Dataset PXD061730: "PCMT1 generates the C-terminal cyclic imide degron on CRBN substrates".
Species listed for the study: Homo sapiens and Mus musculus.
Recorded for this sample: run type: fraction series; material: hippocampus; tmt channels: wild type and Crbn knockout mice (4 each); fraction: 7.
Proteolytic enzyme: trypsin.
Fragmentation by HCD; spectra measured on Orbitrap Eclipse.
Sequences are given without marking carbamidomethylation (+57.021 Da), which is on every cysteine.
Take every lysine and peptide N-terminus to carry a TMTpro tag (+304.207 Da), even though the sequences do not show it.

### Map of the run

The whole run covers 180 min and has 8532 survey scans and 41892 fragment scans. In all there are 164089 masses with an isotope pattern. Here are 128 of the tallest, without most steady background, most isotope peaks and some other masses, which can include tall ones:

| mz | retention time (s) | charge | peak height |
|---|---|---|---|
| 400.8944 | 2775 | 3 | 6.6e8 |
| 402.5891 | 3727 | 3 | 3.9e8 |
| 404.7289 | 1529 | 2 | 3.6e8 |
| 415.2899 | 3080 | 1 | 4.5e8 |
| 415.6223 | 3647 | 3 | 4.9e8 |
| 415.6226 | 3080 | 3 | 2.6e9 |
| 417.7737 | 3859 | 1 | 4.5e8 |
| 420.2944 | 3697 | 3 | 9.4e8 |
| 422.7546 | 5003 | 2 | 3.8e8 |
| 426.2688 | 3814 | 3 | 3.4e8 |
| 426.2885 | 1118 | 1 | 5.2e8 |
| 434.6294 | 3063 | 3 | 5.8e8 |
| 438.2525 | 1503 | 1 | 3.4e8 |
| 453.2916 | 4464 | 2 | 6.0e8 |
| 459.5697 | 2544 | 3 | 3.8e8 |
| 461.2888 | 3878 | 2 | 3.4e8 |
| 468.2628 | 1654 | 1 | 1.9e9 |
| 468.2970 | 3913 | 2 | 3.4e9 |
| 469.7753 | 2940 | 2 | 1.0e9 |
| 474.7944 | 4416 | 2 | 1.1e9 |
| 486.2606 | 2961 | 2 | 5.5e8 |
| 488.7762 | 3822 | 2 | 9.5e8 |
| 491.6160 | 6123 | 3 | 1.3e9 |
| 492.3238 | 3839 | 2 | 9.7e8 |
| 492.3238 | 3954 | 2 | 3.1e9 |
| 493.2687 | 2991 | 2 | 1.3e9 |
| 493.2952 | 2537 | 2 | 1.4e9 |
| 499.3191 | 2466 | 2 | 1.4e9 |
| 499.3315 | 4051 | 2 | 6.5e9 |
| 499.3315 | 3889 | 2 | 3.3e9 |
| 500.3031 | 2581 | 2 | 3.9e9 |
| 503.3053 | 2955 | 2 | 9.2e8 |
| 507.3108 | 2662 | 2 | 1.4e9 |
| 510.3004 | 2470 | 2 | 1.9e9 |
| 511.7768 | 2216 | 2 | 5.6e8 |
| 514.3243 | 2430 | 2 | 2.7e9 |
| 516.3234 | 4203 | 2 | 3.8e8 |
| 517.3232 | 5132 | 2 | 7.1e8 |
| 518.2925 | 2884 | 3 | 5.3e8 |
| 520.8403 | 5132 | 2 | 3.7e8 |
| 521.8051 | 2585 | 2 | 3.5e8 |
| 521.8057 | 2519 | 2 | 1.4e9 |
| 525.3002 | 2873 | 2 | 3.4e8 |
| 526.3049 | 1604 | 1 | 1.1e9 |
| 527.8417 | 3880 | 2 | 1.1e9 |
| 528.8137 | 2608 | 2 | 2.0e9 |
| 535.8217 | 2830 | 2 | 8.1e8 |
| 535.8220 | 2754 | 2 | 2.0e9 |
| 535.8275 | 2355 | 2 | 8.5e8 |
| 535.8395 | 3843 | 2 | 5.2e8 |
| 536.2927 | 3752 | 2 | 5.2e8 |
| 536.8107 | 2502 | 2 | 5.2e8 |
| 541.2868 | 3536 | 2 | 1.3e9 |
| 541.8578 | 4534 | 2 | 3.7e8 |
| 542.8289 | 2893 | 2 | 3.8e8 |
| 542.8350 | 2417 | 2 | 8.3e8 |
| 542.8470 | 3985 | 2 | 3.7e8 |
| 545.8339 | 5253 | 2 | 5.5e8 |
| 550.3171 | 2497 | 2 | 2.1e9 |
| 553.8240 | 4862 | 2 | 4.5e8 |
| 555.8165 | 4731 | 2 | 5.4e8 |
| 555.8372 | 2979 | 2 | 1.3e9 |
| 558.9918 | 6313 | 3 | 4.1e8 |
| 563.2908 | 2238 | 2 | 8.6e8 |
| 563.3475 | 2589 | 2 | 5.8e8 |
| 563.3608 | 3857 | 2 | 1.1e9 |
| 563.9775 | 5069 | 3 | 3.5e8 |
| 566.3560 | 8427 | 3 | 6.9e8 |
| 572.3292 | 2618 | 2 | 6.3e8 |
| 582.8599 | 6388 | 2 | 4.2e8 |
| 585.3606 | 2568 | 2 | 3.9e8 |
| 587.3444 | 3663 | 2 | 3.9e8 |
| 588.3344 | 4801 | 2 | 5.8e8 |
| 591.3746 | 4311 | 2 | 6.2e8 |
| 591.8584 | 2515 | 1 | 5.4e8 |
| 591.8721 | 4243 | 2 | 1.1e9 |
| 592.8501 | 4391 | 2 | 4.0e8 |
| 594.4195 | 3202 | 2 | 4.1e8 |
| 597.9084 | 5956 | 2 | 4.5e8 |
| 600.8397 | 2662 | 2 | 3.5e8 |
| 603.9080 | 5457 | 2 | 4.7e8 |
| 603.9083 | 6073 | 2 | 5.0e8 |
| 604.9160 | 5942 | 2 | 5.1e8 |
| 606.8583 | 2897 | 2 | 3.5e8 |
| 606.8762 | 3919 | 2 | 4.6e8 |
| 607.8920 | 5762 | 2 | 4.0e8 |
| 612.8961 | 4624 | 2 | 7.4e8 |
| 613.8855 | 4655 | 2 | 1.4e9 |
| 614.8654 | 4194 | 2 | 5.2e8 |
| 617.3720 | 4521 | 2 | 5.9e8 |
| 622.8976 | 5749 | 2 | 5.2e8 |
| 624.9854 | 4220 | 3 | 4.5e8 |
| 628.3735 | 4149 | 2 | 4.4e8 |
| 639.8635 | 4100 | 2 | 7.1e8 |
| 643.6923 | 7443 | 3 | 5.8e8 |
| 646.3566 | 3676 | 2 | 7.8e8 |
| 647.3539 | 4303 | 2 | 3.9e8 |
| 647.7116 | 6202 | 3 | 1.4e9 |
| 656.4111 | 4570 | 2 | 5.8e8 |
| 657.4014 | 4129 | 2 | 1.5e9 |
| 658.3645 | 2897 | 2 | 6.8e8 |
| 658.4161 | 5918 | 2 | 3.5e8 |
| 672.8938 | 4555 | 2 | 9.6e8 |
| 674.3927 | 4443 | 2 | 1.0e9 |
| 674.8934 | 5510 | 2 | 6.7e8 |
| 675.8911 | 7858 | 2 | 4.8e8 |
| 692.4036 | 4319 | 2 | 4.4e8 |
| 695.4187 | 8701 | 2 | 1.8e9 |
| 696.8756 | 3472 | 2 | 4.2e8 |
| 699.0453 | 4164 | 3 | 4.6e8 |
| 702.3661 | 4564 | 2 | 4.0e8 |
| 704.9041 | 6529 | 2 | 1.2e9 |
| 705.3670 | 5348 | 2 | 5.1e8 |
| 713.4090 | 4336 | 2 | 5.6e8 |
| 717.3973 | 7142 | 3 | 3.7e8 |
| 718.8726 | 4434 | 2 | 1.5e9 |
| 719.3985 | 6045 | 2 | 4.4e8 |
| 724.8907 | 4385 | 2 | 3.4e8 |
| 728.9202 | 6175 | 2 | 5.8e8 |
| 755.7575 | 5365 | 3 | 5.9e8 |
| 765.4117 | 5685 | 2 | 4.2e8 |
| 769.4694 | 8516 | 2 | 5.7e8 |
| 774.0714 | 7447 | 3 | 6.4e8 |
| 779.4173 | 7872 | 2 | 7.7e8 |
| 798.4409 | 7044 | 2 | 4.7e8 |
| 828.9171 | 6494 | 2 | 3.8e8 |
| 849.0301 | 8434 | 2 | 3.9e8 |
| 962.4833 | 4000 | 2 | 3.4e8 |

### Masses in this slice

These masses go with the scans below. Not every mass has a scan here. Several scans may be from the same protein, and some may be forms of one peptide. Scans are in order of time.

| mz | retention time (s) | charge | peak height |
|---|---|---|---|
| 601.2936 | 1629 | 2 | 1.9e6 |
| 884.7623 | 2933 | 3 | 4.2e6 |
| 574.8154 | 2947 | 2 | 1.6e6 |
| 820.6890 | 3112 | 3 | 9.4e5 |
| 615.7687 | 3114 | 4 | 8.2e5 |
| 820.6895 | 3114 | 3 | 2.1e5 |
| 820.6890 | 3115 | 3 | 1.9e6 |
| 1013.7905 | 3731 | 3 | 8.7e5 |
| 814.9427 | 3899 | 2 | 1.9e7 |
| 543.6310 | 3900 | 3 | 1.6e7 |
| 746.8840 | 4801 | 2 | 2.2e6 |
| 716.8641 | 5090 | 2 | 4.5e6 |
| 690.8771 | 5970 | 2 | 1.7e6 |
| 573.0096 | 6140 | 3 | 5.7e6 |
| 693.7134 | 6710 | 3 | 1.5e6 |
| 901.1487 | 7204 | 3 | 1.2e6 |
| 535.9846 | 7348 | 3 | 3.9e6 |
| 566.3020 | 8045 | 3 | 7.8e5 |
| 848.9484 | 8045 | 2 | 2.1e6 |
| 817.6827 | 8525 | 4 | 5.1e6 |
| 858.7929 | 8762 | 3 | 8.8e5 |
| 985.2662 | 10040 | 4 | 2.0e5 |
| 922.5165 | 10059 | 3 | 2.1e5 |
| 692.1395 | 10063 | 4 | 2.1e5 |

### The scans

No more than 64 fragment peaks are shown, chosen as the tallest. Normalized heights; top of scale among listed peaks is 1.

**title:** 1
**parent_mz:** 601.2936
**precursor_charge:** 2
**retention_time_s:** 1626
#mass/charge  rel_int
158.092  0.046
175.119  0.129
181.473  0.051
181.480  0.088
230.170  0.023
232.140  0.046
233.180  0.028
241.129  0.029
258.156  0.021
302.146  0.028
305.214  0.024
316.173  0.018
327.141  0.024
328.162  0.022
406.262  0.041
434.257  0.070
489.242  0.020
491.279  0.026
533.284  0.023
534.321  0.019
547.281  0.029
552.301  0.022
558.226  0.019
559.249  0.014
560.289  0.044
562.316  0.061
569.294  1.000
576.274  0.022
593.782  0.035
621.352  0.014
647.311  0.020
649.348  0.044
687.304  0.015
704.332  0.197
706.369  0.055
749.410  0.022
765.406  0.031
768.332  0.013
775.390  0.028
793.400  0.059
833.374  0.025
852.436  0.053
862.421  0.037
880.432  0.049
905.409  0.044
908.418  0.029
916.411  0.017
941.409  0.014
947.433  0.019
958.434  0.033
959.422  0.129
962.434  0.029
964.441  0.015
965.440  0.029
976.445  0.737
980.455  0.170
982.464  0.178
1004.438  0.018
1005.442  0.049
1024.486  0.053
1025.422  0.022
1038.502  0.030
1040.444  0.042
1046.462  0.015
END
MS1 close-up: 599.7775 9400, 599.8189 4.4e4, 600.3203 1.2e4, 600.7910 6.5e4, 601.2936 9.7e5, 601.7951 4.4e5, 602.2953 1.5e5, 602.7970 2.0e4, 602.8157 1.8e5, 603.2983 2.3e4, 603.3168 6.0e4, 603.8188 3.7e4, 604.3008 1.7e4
Explained peaks: 175.119 is y1 +R | 768.332 is y8 | 434.257 is b1 +E | 491.279 is b2 +G | 562.316 is b3 +A | 649.348 is b4 +S | 706.369 is b5 +G | 793.400 is b6 +S | 880.432 is b7 +S | 158.092 is y1-NH3 | 258.156 is y2-CH4SO | 489.242 is y5-CH4SO | 576.274 is y6-CH4SO | 647.311 is y7-CH4SO | 704.332 is y8-CH4SO | 775.390 is b6-H2O | 862.421 is b7-H2O | 406.262 is a1 | 534.321 is a3 | 621.352 is a4 | 765.406 is a6 | 852.436 is a7 | 569.294 is parent-CH4SO^2 | 305.214 is whole tag
Proposed peptides:
1. EGASGSSM[+15.9949]R	0.99
Protein: Tetratricopeptide repeat protein 39B (Ttc39b, Q8BYY4)

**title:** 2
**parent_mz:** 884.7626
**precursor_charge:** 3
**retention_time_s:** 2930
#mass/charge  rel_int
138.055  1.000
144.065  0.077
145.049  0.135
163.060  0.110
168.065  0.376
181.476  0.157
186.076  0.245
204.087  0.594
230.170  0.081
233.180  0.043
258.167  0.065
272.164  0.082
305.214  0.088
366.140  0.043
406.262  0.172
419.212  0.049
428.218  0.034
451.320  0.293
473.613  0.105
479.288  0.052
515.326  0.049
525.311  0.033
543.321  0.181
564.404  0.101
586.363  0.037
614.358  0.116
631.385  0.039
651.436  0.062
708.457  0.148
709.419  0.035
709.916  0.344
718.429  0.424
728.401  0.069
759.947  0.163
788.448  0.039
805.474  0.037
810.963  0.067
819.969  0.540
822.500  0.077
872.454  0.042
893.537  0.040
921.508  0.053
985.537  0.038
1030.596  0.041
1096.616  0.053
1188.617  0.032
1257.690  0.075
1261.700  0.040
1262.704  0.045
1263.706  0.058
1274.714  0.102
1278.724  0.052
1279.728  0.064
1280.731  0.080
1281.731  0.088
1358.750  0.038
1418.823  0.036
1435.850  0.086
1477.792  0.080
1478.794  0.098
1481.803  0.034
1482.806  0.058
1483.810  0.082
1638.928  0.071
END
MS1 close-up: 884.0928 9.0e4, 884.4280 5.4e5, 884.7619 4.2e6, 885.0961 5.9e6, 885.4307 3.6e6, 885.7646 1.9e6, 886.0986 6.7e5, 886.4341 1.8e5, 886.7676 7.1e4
Explained peaks: 451.320 is y1 +K | 564.404 is y2 +I | 651.436 is y3 +S | 708.457 is y4 +G | 822.500 is y5 +N | 893.537 is y6 +A | 1030.596 is y7 +H | 406.262 is b1 +T | 543.321 is b2 +H | 272.164 is b2^2 | 614.358 is b3 +A | 728.401 is b4 +N | 872.454 is b6 +GS | 985.537 is b7 +I | 805.474 is y5-NH3 | 525.311 is b2-H2O | 428.218 is b6-NH3^2 | 515.326 is a2 | 586.363 is a3 | 138.055 is HexNAc fragment | 144.065 is HexNAc fragment | 168.065 is HexNAc-2H2O | 186.076 is HexNAc-H2O | 204.087 is HexNAc | 366.140 is HexHexNAc | 479.288 is Y0^3 | 718.429 is Y0^2 | 819.969 is Y1^2 | 921.508 is Y2^2 | 1435.850 is Y0 | 1638.928 is Y1 | 305.214 is whole tag
Proposed peptides:
1. THAN[+1216.4229]GSIK	0.90
Protein: Prolow-density lipoprotein receptor-related protein 1 (Lrp1, Q91ZX7)

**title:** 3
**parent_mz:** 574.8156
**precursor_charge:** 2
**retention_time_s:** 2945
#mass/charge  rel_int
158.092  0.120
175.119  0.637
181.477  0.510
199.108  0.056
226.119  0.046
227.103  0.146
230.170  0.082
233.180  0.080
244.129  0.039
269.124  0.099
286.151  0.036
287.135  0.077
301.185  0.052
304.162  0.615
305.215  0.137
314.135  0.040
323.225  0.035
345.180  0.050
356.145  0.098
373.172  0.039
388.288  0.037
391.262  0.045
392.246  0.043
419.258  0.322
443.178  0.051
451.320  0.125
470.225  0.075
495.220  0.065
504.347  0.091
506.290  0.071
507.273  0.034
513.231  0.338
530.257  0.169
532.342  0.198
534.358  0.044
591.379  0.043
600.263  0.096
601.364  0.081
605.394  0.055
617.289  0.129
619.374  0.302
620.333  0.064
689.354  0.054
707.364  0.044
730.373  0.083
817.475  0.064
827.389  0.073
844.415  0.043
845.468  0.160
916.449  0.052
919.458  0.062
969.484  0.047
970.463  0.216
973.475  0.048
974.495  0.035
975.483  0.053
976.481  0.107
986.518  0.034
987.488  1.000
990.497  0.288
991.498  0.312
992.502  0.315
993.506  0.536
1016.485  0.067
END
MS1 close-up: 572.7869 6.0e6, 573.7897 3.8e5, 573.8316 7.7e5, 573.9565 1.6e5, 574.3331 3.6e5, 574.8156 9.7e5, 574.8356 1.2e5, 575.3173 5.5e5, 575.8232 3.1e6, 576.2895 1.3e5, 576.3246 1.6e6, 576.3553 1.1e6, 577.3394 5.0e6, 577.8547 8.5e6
Explained peaks: 175.119 is y1 +R | 304.162 is y2 +E | 530.257 is y4 +PE | 617.289 is y5 +S | 730.373 is y6 +I | 419.258 is b1 +N | 532.342 is b2 +I | 619.374 is b3 +S | 845.468 is b5 +PE | 158.092 is y1-NH3 | 286.151 is y2-H2O | 287.135 is y2-NH3 | 513.231 is y4-NH3 | 600.263 is y5-NH3 | 601.364 is b3-H2O | 391.262 is a1 | 504.347 is a2 | 591.379 is a3 | 817.475 is a5 | 314.135 is SPE internal | 356.145 is PEE internal | 443.178 is SPEE internal | 305.215 is whole tag
Proposed peptides:
1. NISPEER	0.50
2. NLSPEER	0.50
Leucine and isoleucine cannot be told apart here.
Protein: Probable RNA-binding protein 23 (RBM23, Q86U06, Homo sapiens)

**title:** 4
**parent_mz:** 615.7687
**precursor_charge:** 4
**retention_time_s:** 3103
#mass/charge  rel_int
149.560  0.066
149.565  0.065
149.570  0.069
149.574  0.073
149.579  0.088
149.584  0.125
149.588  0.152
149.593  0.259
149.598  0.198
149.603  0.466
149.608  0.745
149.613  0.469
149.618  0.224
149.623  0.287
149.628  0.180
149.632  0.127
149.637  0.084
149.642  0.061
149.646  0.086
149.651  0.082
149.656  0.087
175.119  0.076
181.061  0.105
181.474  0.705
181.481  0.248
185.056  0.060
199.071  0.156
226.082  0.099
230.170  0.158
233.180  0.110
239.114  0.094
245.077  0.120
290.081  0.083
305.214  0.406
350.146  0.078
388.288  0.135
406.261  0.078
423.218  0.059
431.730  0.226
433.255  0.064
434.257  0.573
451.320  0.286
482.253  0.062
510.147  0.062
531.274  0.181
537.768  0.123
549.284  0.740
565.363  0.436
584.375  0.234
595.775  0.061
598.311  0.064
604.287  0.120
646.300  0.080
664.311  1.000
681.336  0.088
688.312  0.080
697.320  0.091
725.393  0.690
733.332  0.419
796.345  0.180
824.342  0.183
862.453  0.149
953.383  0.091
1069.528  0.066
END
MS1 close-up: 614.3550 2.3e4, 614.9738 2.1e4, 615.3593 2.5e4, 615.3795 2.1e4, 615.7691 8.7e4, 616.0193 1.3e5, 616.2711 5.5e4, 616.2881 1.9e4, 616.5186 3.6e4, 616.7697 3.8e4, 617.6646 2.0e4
Explained peaks: 451.320 is y1 +K | 565.363 is y2 +N | 725.393 is y3 +C | 862.453 is y4 +H | 431.730 is y4^2 | 482.253 is y5^2 +T | 604.287 is y7^2 +DE | 697.320 is y9^2 +GE | 434.257 is b1 +E | 549.284 is b2 +D | 664.311 is b3 +D | 824.342 is b4 +C | 953.383 is b5 +E | 423.218 is y4-NH3^2 | 537.768 is y6-H2O^2 | 595.775 is y7-NH3^2 | 688.312 is y9-H2O^2 | 531.274 is b2-H2O | 646.300 is b3-H2O | 406.261 is a1 | 796.345 is a4 | 239.114 is TH internal | 245.077 is ED internal | 290.081 is CE internal | 305.214 is whole tag
Proposed peptides:
1. EDDCENGEDETHCNK	0.99
Protein: Prolow-density lipoprotein receptor-related protein 1 (Lrp1, Q91ZX7)

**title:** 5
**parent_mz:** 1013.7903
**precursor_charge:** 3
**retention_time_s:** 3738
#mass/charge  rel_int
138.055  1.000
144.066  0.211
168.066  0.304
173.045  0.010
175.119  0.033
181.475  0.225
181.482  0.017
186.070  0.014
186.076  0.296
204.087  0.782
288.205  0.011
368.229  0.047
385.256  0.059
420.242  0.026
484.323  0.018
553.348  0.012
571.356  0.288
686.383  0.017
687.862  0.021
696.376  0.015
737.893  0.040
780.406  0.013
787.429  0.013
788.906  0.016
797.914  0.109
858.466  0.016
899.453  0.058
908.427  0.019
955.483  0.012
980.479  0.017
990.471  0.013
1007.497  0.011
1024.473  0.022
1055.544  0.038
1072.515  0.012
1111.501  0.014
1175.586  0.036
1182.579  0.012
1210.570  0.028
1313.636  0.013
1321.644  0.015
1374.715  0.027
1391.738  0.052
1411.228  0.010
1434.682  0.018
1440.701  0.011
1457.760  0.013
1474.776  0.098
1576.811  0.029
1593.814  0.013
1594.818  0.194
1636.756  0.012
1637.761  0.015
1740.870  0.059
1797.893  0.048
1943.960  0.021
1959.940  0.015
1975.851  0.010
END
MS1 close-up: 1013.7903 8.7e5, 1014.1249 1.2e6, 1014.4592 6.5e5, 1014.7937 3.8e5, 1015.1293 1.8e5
Explained peaks: 175.119 is y1 +R | 288.205 is y2 +L | 385.256 is y3 +P | 484.323 is y4 +V | 571.356 is y5 +S | 686.383 is y6 +D | 787.429 is y7 +T | 858.466 is y8 +A | 420.242 is b1 +D | 908.427 is b6 | 1007.497 is b7 +V | 368.229 is y3-NH3 | 553.348 is y5-H2O | 955.483 is y9-NH3 | 990.471 is b7-NH3 | 138.055 is HexNAc fragment | 144.066 is HexNAc fragment | 168.066 is HexNAc-2H2O | 186.076 is HexNAc-H2O | 204.087 is HexNAc | 696.376 is Y0^2 | 797.914 is Y1^2 | 899.453 is Y2^2 | 980.479 is Y3^2 | 1391.738 is Y0 | 1594.818 is Y1 | 1740.870 is Y1+Fuc | 1797.893 is Y2 | 1943.960 is Y2+Fuc | 1959.940 is Y3
Proposed peptides:
1. DN[+1647.6132]ATDSVPLR	0.90
Protein: Prolow-density lipoprotein receptor-related protein 1 (Lrp1, Q91ZX7)

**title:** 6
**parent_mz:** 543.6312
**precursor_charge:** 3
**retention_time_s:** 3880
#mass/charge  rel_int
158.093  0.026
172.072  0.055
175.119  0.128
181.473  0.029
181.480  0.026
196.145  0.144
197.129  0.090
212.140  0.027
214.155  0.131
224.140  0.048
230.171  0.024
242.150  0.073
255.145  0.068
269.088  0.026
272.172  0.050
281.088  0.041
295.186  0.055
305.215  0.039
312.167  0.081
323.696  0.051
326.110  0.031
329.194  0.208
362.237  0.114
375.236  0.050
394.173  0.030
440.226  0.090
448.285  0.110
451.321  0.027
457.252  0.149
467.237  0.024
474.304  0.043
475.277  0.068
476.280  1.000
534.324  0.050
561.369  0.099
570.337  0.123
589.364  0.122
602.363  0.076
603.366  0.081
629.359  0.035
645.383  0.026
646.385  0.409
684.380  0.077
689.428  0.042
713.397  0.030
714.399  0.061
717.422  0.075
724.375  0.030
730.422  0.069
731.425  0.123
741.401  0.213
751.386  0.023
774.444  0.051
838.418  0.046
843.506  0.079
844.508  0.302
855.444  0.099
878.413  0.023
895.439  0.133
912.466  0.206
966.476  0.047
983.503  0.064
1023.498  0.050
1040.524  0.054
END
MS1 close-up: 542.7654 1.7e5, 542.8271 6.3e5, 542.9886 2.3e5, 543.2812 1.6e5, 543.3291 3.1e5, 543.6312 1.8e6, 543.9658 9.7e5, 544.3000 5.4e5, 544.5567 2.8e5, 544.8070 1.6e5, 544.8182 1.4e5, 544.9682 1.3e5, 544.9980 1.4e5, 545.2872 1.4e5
Explained peaks: 175.119 is y1 +R | 272.172 is y2 +P | 329.194 is y3 +G | 457.252 is y4 +Q | 570.337 is y5 +L | 684.380 is y6 +N | 741.401 is y7 +G | 855.444 is y8 +N | 912.466 is y9 +G | 983.503 is y10 +A | 1040.524 is y11 +G | 362.237 is b1 +G | 476.280 is b2 +N | 589.364 is b3 +L | 646.385 is b4 +G | 717.422 is b5 +A | 774.444 is b6 +G | 158.093 is y1-NH3 | 255.145 is y2-NH3 | 312.167 is y3-NH3 | 440.226 is y4-NH3 | 724.375 is y7-NH3 | 838.418 is y8-NH3 | 895.439 is y9-NH3 | 966.476 is y10-NH3 | 1023.498 is y11-NH3 | 629.359 is b4-NH3 | 448.285 is a2 | 561.369 is a3 | 689.428 is a5 | 172.072 is GN internal | 214.155 is LQ-CO internal | 242.150 is LQ internal | 305.215 is whole tag
Proposed peptides:
1. GNLGAGNGNLQGPR	0.99
Protein: Matrin-3 (Matr3, Q8K310)

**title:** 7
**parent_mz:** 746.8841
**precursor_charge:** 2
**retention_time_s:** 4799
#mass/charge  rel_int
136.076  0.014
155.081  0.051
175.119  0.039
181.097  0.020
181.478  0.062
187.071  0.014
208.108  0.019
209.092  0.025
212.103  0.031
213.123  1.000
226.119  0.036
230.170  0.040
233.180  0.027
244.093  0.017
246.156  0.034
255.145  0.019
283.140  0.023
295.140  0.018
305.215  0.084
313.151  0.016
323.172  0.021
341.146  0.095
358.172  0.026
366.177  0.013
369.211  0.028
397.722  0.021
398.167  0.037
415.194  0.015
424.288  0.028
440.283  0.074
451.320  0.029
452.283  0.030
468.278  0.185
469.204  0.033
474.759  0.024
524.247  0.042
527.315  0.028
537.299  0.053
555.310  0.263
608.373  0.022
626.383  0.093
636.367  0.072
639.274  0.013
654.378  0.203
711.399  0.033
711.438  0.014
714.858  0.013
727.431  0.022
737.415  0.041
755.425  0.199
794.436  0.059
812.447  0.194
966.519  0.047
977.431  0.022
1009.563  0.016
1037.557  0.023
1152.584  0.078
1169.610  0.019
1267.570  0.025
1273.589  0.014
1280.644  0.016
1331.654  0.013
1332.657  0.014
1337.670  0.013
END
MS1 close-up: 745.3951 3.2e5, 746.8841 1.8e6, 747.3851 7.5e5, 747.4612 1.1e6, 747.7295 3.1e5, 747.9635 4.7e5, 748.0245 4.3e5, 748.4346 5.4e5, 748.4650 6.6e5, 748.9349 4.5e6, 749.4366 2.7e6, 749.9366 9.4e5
Explained peaks: 213.123 is y2 +PP | 468.278 is b1 +Y | 555.310 is b2 +S | 654.378 is b3 +V | 755.425 is b4 +T | 812.447 is b5 +G | 966.519 is b7 +PG | 1037.557 is b8 +A | 1152.584 is b9 +D | 1280.644 is b10 +Q | 323.172 is y3-H2O | 537.299 is b2-H2O | 636.367 is b3-H2O | 737.415 is b4-H2O | 794.436 is b5-H2O | 440.283 is a1 | 527.315 is a2 | 626.383 is a3 | 727.431 is a4 | 1009.563 is a8 | 155.081 is GP internal | 187.071 is AD internal | 212.103 is GPG internal | 226.119 is QP internal | 244.093 is DQ internal | 283.140 is GPGA internal | 313.151 is TGPG internal | 341.146 is DQP internal | 469.204 is PGADQ internal | 136.076 is immonium Y | 305.215 is whole tag
Proposed peptides:
1. YSVTGPGADQPP	0.99
Protein: Cadherin-2 (Cdh2, P15116)

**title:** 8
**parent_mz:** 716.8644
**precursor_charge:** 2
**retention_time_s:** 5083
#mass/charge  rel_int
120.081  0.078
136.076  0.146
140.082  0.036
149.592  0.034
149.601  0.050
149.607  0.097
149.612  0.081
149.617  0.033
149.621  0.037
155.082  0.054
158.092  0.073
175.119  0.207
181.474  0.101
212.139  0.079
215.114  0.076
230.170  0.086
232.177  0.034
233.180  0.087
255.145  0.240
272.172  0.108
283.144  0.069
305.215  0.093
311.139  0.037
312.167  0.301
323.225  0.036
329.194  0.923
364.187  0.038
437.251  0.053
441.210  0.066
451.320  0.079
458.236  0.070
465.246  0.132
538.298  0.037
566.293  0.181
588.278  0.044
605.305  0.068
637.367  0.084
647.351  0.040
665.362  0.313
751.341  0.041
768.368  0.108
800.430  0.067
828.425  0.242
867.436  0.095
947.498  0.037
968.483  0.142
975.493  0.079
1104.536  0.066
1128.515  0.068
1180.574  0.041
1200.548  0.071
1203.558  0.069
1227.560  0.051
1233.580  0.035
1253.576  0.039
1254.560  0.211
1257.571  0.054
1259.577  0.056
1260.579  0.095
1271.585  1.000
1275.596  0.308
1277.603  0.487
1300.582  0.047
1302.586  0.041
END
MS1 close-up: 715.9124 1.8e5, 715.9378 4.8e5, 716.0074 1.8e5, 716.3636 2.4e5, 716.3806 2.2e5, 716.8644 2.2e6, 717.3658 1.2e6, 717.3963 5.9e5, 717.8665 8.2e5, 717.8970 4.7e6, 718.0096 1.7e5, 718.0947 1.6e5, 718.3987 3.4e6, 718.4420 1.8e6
Explained peaks: 175.119 is y1 +R | 272.172 is y2 +P | 329.194 is y3 +G | 458.236 is y4 +E | 605.305 is y5 +F | 768.368 is y6 +Y | 867.436 is y7 +V | 968.483 is y8 +T | 465.246 is b1 +C | 566.293 is b2 +T | 665.362 is b3 +V | 828.425 is b4 +Y | 975.493 is b5 +F | 1104.536 is b6 +E | 158.092 is y1-NH3 | 255.145 is y2-NH3 | 312.167 is y3-NH3 | 441.210 is y4-NH3 | 588.278 is y5-NH3 | 751.341 is y6-NH3 | 647.351 is b3-H2O | 437.251 is a1 | 538.298 is a2 | 637.367 is a3 | 800.430 is a4 | 947.498 is a5 | 155.082 is GP internal | 283.144 is YF-CO internal | 311.139 is YF internal | 364.187 is TVY internal | 120.081 is immonium F | 136.076 is immonium Y | 305.215 is whole tag
Proposed peptides:
1. CTVYFEGPR	0.99
Protein: Prolow-density lipoprotein receptor-related protein 1 (Lrp1, Q91ZX7)

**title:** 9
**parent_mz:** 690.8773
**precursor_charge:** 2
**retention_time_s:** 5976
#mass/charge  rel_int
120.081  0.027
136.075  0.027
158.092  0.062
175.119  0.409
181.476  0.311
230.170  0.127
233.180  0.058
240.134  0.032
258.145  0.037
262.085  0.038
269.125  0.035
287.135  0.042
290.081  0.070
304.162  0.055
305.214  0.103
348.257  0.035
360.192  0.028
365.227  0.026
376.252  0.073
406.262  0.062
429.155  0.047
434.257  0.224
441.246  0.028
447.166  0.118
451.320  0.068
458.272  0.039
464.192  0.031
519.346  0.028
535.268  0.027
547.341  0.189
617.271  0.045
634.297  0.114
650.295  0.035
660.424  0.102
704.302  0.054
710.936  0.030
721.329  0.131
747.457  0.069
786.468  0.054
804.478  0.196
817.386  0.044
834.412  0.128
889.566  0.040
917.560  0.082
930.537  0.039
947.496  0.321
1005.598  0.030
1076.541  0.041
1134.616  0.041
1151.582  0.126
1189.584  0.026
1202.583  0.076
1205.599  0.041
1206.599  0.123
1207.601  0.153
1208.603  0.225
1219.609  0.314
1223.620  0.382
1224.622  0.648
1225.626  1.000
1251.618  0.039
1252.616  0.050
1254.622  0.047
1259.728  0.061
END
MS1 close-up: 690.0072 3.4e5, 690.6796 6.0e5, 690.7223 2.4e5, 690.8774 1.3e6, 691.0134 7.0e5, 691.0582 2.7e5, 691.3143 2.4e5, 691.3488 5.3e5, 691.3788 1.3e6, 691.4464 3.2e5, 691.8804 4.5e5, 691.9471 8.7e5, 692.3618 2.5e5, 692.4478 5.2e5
Explained peaks: 175.119 is y1 +R | 304.162 is y2 +E | 464.192 is y3 +C | 634.297 is y5 +GL | 721.329 is y6 +S | 834.412 is y7 +L | 947.496 is y8 +I | 434.257 is b1 +E | 547.341 is b2 +I | 660.424 is b3 +L | 747.457 is b4 +S | 804.478 is b5 +G | 917.560 is b6 +L | 158.092 is y1-NH3 | 287.135 is y2-NH3 | 447.166 is y3-NH3 | 617.271 is y5-NH3 | 704.302 is y6-NH3 | 817.386 is y7-NH3 | 786.468 is b5-H2O | 406.262 is a1 | 519.346 is a2 | 889.566 is a6 | 240.134 is LSG-H2O internal | 258.145 is LSG internal | 305.214 is whole tag
Proposed peptides:
1. EILSGLCER	0.99
Protein: Regulator of G-protein signaling 12 (Rgs12, Q8CGE9)

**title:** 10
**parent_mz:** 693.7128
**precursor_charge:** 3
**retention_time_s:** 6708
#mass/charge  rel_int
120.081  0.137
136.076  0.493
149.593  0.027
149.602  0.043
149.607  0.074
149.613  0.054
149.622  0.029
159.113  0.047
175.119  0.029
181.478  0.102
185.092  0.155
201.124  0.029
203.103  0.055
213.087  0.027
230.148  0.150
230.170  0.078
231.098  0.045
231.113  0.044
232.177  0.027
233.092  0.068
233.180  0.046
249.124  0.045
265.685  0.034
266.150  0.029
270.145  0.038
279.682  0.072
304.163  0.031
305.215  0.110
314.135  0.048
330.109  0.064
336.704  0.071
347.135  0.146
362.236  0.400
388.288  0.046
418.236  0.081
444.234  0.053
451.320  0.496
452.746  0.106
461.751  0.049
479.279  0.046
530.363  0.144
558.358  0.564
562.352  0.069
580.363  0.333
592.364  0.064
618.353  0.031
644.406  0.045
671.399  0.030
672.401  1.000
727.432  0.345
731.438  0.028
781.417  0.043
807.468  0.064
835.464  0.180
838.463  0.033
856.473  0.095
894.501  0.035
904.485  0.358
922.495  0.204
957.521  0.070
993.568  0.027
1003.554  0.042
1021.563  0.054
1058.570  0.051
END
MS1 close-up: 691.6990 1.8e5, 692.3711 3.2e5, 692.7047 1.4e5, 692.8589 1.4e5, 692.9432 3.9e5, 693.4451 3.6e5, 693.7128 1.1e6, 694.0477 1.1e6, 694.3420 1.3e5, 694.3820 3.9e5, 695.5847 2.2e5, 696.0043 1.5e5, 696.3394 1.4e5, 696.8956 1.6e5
Explained peaks: 451.320 is y1 +K | 580.363 is y2 +E | 727.432 is y3 +F | 856.473 is y4 +E | 957.521 is y5 +T | 1058.570 is y6 +T | 362.236 is b1 +G | 558.358 is b3 +PV | 672.401 is b4 +N | 835.464 is b5 +Y | 922.495 is b6 +S | 1021.563 is b7 +V | 562.352 is y2-H2O | 838.463 is y4-H2O | 904.485 is b6-H2O | 1003.554 is b7-H2O | 530.363 is a3 | 644.406 is a4 | 807.468 is a5 | 894.501 is a6 | 993.568 is a7 | 185.092 is TT-H2O internal | 201.124 is VT internal | 203.103 is TT internal | 213.087 is TE-H2O internal | 231.098 is TE internal | 120.081 is immonium F | 136.076 is immonium Y | 305.215 is whole tag
Proposed peptides:
1. GPVNYSVTTEFEK	0.99
Protein: GPALPP motifs-containing protein 1 (Gpalpp1, Q69ZC8)

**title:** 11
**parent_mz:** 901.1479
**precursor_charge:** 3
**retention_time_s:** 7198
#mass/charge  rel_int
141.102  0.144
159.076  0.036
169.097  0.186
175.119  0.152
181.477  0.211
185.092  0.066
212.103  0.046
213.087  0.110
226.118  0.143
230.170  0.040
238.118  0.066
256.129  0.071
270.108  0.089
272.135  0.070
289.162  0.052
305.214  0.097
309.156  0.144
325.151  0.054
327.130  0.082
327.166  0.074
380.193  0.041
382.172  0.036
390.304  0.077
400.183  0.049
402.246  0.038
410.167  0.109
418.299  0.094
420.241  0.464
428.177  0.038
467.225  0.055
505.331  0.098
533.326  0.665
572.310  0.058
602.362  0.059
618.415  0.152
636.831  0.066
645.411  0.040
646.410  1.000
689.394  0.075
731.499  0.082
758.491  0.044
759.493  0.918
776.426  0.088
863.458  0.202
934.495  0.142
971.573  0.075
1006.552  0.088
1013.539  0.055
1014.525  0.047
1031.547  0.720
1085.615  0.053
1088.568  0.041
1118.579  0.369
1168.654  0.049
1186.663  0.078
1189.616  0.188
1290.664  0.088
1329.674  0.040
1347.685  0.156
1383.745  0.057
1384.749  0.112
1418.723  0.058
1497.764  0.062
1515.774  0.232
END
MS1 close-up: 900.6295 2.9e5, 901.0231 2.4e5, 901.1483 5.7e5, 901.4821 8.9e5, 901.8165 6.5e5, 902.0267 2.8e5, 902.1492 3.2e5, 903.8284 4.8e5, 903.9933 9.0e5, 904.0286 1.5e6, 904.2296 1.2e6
Explained peaks: 175.119 is y1 +R | 289.162 is y2 +N | 402.246 is y3 +L | 602.362 is y5 +SL | 689.394 is y6 +S | 776.426 is y7 +S | 863.458 is y8 +S | 934.495 is y9 +A | 1031.547 is y10 +P | 1118.579 is y11 +S | 1189.616 is y12 +A | 1290.664 is y13 +T | 1347.685 is y14 +G | 1418.723 is y15 +A | 1515.774 is y16 +P | 420.241 is b1 +D | 533.326 is b2 +L | 646.410 is b3 +I | 759.493 is b4 +L | 971.573 is b6 +PN[+0.9840] | 1085.615 is b8 +GG | 1186.663 is b9 +T | 272.135 is y2-NH3 | 1013.539 is y10-H2O | 1014.525 is y10-NH3 | 636.831 is y13-H2O^2 | 1329.674 is y14-H2O | 1497.764 is y16-H2O | 1168.654 is b9-H2O | 505.331 is a2 | 618.415 is a3 | 731.499 is a4 | 141.102 is PA-CO internal | 159.076 is GT internal | 169.097 is PA internal | 185.092 is SP internal | 213.087 is PN[+0.9840] internal | 226.118 is PAG internal | 238.118 is GTP-H2O internal | 256.129 is GTP internal | 270.108 is PN[+0.9840]G internal | 327.130 is PN[+0.9840]GG internal | 327.166 is GTPA internal | 428.177 is PN[+0.9840]GGT internal | 305.214 is whole tag
Proposed peptides:
1. DLILPN[+0.9840]GGTPAGTASPASSSSLLNR	0.98
Protein: Sorting nexin-30 (Snx30, Q8CE50)

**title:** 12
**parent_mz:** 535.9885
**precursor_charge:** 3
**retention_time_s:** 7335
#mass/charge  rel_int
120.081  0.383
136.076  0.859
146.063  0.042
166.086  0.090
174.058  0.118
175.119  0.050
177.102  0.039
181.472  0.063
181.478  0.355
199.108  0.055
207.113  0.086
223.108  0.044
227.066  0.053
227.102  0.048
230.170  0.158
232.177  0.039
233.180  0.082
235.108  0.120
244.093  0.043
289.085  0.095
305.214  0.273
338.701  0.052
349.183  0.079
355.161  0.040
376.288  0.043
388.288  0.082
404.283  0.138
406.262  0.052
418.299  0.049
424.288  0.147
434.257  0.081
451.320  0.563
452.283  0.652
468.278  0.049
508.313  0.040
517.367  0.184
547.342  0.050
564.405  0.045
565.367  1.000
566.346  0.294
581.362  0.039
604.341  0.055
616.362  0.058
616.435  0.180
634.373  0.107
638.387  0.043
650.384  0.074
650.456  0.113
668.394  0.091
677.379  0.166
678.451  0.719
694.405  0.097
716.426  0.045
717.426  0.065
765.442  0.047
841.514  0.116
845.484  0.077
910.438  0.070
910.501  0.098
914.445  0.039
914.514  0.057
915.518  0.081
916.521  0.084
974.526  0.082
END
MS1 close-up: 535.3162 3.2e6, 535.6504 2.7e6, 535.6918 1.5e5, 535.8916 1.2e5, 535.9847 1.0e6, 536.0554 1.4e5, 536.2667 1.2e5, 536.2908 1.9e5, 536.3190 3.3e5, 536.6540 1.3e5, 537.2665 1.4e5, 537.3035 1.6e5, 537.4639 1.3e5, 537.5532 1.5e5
Explained peaks: 451.320 is y1 +K | 566.346 is y2 +D | 694.405 is y3 +Q | 765.442 is y4 +A | 452.283 is b1 +F | 565.367 is b2 +L | 678.451 is b3 +I | 841.514 is b4 +Y | 677.379 is y3-NH3 | 338.701 is y3-H2O^2 | 910.501 is y5-H2O | 424.288 is a1 | 650.456 is a3 | 207.113 is YA-CO internal | 235.108 is YA internal | 244.093 is QD internal | 120.081 is immonium F | 136.076 is immonium Y | 305.214 is whole tag
Proposed peptides:
1. FLIYAQDK	0.99
Protein: Cadherin-2 (Cdh2, P15116)

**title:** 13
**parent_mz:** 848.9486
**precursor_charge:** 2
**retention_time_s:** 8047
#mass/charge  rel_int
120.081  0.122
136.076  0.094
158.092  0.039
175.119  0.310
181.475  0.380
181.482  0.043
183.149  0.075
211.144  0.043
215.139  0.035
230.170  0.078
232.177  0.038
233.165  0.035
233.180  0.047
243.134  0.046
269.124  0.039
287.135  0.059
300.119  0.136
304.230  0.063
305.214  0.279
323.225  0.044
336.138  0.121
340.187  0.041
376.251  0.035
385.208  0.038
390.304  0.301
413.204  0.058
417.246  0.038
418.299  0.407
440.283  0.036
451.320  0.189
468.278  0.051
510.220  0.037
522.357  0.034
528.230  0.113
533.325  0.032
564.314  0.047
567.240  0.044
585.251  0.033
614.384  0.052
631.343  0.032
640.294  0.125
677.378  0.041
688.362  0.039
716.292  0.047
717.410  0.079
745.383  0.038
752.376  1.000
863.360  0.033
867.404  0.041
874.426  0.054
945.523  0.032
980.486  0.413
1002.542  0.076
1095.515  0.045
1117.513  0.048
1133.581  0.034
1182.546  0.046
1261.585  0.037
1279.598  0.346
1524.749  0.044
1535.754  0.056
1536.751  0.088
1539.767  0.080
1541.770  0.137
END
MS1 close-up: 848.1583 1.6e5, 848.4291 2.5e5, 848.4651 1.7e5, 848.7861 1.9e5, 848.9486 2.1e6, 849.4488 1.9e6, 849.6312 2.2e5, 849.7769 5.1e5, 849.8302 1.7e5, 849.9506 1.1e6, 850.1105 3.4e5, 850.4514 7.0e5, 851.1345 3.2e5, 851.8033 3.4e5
Explained peaks: 175.119 is y1 +R | 417.246 is y3 +IE | 564.314 is y4 +F | 752.376 is y6 +GM | 867.404 is y7 +D | 980.486 is y8 +L | 1095.515 is y9 +D | 1182.546 is y10 +S | 1279.598 is y11 +P | 418.299 is b1 +L | 717.410 is b4 +PSD | 945.523 is b6 +LD | 1002.542 is b7 +G | 1133.581 is b8 +M | 158.092 is y1-NH3 | 287.135 is y2-NH3 | 1261.585 is y11-H2O | 390.304 is a1 | 215.139 is IE-CO internal | 243.134 is IE internal | 300.119 is PSD internal | 336.138 is GMF internal | 413.204 is PSDL internal | 528.230 is PSDLD internal | 585.251 is PSDLDG internal | 120.081 is immonium F | 305.214 is whole tag
Proposed peptides:
1. LPSDLDGMFIER	0.99
Protein: Forkhead box protein O1 (Foxo1, Q9R1E0)

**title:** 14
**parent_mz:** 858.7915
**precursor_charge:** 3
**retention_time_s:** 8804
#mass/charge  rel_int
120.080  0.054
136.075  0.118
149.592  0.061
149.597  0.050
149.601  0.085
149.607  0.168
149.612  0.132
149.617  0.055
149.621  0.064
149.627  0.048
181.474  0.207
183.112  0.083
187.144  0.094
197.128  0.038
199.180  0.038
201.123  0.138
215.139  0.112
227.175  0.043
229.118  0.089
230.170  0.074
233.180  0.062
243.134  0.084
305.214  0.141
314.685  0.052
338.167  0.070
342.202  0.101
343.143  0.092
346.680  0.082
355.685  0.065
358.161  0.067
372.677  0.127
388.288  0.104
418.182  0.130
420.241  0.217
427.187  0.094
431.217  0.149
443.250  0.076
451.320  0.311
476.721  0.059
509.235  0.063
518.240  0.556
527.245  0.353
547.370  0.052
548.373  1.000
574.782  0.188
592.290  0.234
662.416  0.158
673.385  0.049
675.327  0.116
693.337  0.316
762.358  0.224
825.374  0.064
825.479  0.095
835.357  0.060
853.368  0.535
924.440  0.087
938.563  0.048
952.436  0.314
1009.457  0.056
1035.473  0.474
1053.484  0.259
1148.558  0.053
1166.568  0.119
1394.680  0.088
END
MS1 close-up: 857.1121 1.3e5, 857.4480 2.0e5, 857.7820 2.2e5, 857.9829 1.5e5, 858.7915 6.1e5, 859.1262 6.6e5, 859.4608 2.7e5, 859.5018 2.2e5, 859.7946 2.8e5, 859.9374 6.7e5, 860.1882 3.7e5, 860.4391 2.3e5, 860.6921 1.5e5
Explained peaks: 451.320 is y1 +K | 548.373 is y2 +P | 662.416 is y3 +N | 825.479 is y4 +Y | 938.563 is y5 +L | 420.241 is b1 +N[+0.9840] | 592.290 is b3 +GD | 693.337 is b4 +T | 853.368 is b5 +C | 952.436 is b6 +V | 1053.484 is b7 +T | 1166.568 is b8 +L | 1394.680 is b10 +LD | 675.327 is b4-H2O | 835.357 is b5-H2O | 1035.473 is b7-H2O | 1148.558 is b8-H2O | 825.374 is a5 | 924.440 is a6 | 183.112 is VT-H2O internal | 187.144 is TL-CO internal | 197.128 is TL-H2O internal | 199.180 is LL-CO internal | 201.123 is VT internal | 215.139 is TL internal | 227.175 is LL internal | 229.118 is LD internal | 243.134 is LE internal | 342.202 is LLD internal | 358.161 is DLE internal | 443.250 is TLLD internal | 136.075 is immonium Y | 305.214 is whole tag
Proposed peptides:
1. N[+0.9840]GDTCVTLLDLELYNPK	0.99
Protein: Prolow-density lipoprotein receptor-related protein 1 (Lrp1, Q91ZX7)

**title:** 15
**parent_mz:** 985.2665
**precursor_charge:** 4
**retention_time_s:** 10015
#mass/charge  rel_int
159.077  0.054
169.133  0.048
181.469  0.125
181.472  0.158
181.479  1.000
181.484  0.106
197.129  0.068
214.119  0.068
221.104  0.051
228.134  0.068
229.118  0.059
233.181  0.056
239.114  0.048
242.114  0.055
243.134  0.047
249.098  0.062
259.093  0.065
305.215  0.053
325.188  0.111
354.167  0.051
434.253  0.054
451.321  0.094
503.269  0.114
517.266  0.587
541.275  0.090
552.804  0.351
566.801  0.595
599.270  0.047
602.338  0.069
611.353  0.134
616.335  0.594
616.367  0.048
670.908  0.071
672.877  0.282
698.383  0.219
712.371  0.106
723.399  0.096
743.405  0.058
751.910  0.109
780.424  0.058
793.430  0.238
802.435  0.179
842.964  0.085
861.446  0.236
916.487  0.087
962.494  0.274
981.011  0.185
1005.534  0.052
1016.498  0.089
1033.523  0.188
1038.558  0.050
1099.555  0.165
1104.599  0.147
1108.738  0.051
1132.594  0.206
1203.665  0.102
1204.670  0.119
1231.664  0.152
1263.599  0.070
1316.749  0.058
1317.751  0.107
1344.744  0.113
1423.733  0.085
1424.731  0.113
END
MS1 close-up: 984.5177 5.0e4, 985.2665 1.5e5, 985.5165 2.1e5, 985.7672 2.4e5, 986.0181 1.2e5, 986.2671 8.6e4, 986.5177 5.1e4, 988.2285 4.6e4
Explained peaks: 451.321 is y1 +K | 611.353 is y2 +C | 698.383 is y3 +S | 861.446 is y4 +Y | 962.494 is y5 +T | 1099.555 is y6 +H | 1423.733 is y9 +PVQ | 712.371 is y9^2 | 1033.523 is b6 | 517.266 is b6^2 | 1132.594 is b7 +V | 566.801 is b7^2 | 1231.664 is b8 +V | 616.335 is b8^2 | 1344.744 is b9 +L | 672.877 is b9^2 | 723.399 is b10^2 +T | 751.910 is b11^2 +G | 802.435 is b12^2 +T | 916.487 is b14^2 +VE | 981.011 is b15^2 +E | 541.275 is y6-H2O^2 | 1016.498 is b6-NH3 | 743.405 is b11-NH3^2 | 793.430 is b12-H2O^2 | 842.964 is b13-H2O^2 | 1005.534 is a6 | 1104.599 is a7 | 1203.665 is a8 | 1316.749 is a9 | 159.077 is TG internal | 169.133 is PV-CO internal | 197.129 is PV internal | 214.119 is NV internal | 221.104 is HT-H2O internal | 228.134 is LN internal | 229.118 is VE internal | 239.114 is HT internal | 243.134 is EI internal | 259.093 is EE internal | 325.188 is PVQ internal | 305.215 is whole tag | 1204.670 is a8 13C | 1424.731 is y9 13C
Proposed peptides:
1. REEEANVVLTGTVEEILNVDPVQHTYSCK	0.99
Protein: Agrin (Agrn, M0QWP1)

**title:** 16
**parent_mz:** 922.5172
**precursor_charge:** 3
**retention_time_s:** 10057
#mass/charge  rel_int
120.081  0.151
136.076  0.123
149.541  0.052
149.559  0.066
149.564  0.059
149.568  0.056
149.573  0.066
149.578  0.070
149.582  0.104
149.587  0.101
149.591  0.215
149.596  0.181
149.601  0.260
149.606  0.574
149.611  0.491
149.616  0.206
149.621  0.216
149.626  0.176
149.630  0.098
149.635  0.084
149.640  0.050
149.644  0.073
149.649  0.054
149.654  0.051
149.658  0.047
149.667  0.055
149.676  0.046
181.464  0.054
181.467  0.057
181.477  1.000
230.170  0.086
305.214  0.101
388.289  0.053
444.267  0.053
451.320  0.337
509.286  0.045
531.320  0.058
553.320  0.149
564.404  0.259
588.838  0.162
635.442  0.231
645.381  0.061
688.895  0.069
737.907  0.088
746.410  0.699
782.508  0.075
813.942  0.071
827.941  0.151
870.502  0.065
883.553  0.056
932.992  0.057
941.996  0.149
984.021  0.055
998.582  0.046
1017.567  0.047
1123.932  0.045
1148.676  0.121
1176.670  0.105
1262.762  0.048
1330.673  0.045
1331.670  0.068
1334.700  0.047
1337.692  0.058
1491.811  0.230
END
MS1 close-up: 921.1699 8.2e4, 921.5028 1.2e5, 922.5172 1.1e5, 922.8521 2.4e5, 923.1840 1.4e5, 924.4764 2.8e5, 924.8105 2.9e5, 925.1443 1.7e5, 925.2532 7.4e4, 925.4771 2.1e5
Explained peaks: 451.320 is y1 +K | 564.404 is y2 +L | 635.442 is y3 +A | 782.508 is y4 +F | 883.553 is y5 +T | 998.582 is y6 +D | 444.267 is b5^2 | 553.320 is b7^2 +FA | 1176.670 is b8 +A | 588.838 is b8^2 | 645.381 is b9^2 +I | 688.895 is b10^2 +S | 1491.811 is b11 +D | 746.410 is b11^2 | 827.941 is b12^2 +Y | 941.996 is b14^2 +LD | 531.320 is b2-NH3 | 870.502 is b5-NH3 | 1017.567 is b6-NH3 | 509.286 is b6-NH3^2 | 932.992 is b14-H2O^2 | 1148.676 is a8 | 120.081 is immonium F | 136.076 is immonium Y | 305.214 is whole tag
Proposed peptides:
1. SRPLEFAAISDYLDTFALK	0.99
Protein: Sorting nexin-30 (Snx30, Q8CE50)

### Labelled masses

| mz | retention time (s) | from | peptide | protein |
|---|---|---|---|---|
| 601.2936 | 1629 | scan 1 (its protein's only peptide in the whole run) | EGASGSSM[+15.9949]R | Ttc39b (rests on one peptide) |
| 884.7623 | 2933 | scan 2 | THAN[+1216.4229]GSIK | Lrp1 |
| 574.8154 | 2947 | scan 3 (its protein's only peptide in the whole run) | NISPEER (I or L uncertain) | RBM23 (rests on one peptide) |
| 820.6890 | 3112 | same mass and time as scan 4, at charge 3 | EDDCENGEDETHCNK | Lrp1 |
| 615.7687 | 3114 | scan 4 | EDDCENGEDETHCNK | Lrp1 |
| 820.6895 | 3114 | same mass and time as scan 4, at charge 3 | EDDCENGEDETHCNK | Lrp1 |
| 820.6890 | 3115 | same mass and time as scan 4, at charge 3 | EDDCENGEDETHCNK | Lrp1 |
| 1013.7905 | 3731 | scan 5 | DN[+1647.6132]ATDSVPLR | Lrp1 |
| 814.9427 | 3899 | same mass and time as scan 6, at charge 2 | GNLGAGNGNLQGPR | Matr3 |
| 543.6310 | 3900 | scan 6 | GNLGAGNGNLQGPR | Matr3 |
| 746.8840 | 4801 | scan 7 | YSVTGPGADQPP | Cdh2 |
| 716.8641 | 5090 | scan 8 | CTVYFEGPR | Lrp1 |
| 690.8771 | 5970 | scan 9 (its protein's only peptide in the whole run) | EILSGLCER | Rgs12 (rests on one peptide) |
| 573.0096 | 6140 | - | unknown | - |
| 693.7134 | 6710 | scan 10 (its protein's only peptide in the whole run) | GPVNYSVTTEFEK | Gpalpp1 (rests on one peptide) |
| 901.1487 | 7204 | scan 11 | DLILPN[+0.9840]GGTPAGTASPASSSSLLNR | Snx30 |
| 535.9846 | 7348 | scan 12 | FLIYAQDK | Cdh2 |
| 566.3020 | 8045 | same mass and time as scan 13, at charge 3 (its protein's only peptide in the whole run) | LPSDLDGMFIER | Foxo1 (rests on one peptide) |
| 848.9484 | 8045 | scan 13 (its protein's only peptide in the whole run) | LPSDLDGMFIER | Foxo1 (rests on one peptide) |
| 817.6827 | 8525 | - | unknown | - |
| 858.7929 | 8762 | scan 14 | N[+0.9840]GDTCVTLLDLELYNPK | Lrp1 |
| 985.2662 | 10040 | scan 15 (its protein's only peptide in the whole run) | REEEANVVLTGTVEEILNVDPVQHTYSCK | Agrn (rests on one peptide) |
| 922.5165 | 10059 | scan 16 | SRPLEFAAISDYLDTFALK | Snx30 |
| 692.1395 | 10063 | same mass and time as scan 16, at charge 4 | SRPLEFAAISDYLDTFALK | Snx30 |

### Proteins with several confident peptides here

- Scans 2, 4, 5, 8 and 14: 5 peptides of Prolow-density lipoprotein receptor-related protein 1 (Lrp1, Q91ZX7). These scans cover residues 311-327, 2115-2122, 2127-2136, 2719-2733 and 4331-4339 of its 4545 residues.
- Scans 7 and 12: 2 peptides of Cadherin-2 (Cdh2, P15116). These scans cover residues 102-109 and 195-206 of its 906 residues.
- Scans 11 and 16: 2 peptides of Sorting nexin-30 (Snx30, Q8CE50). These scans cover residues 53-77 and 237-255 of its 437 residues.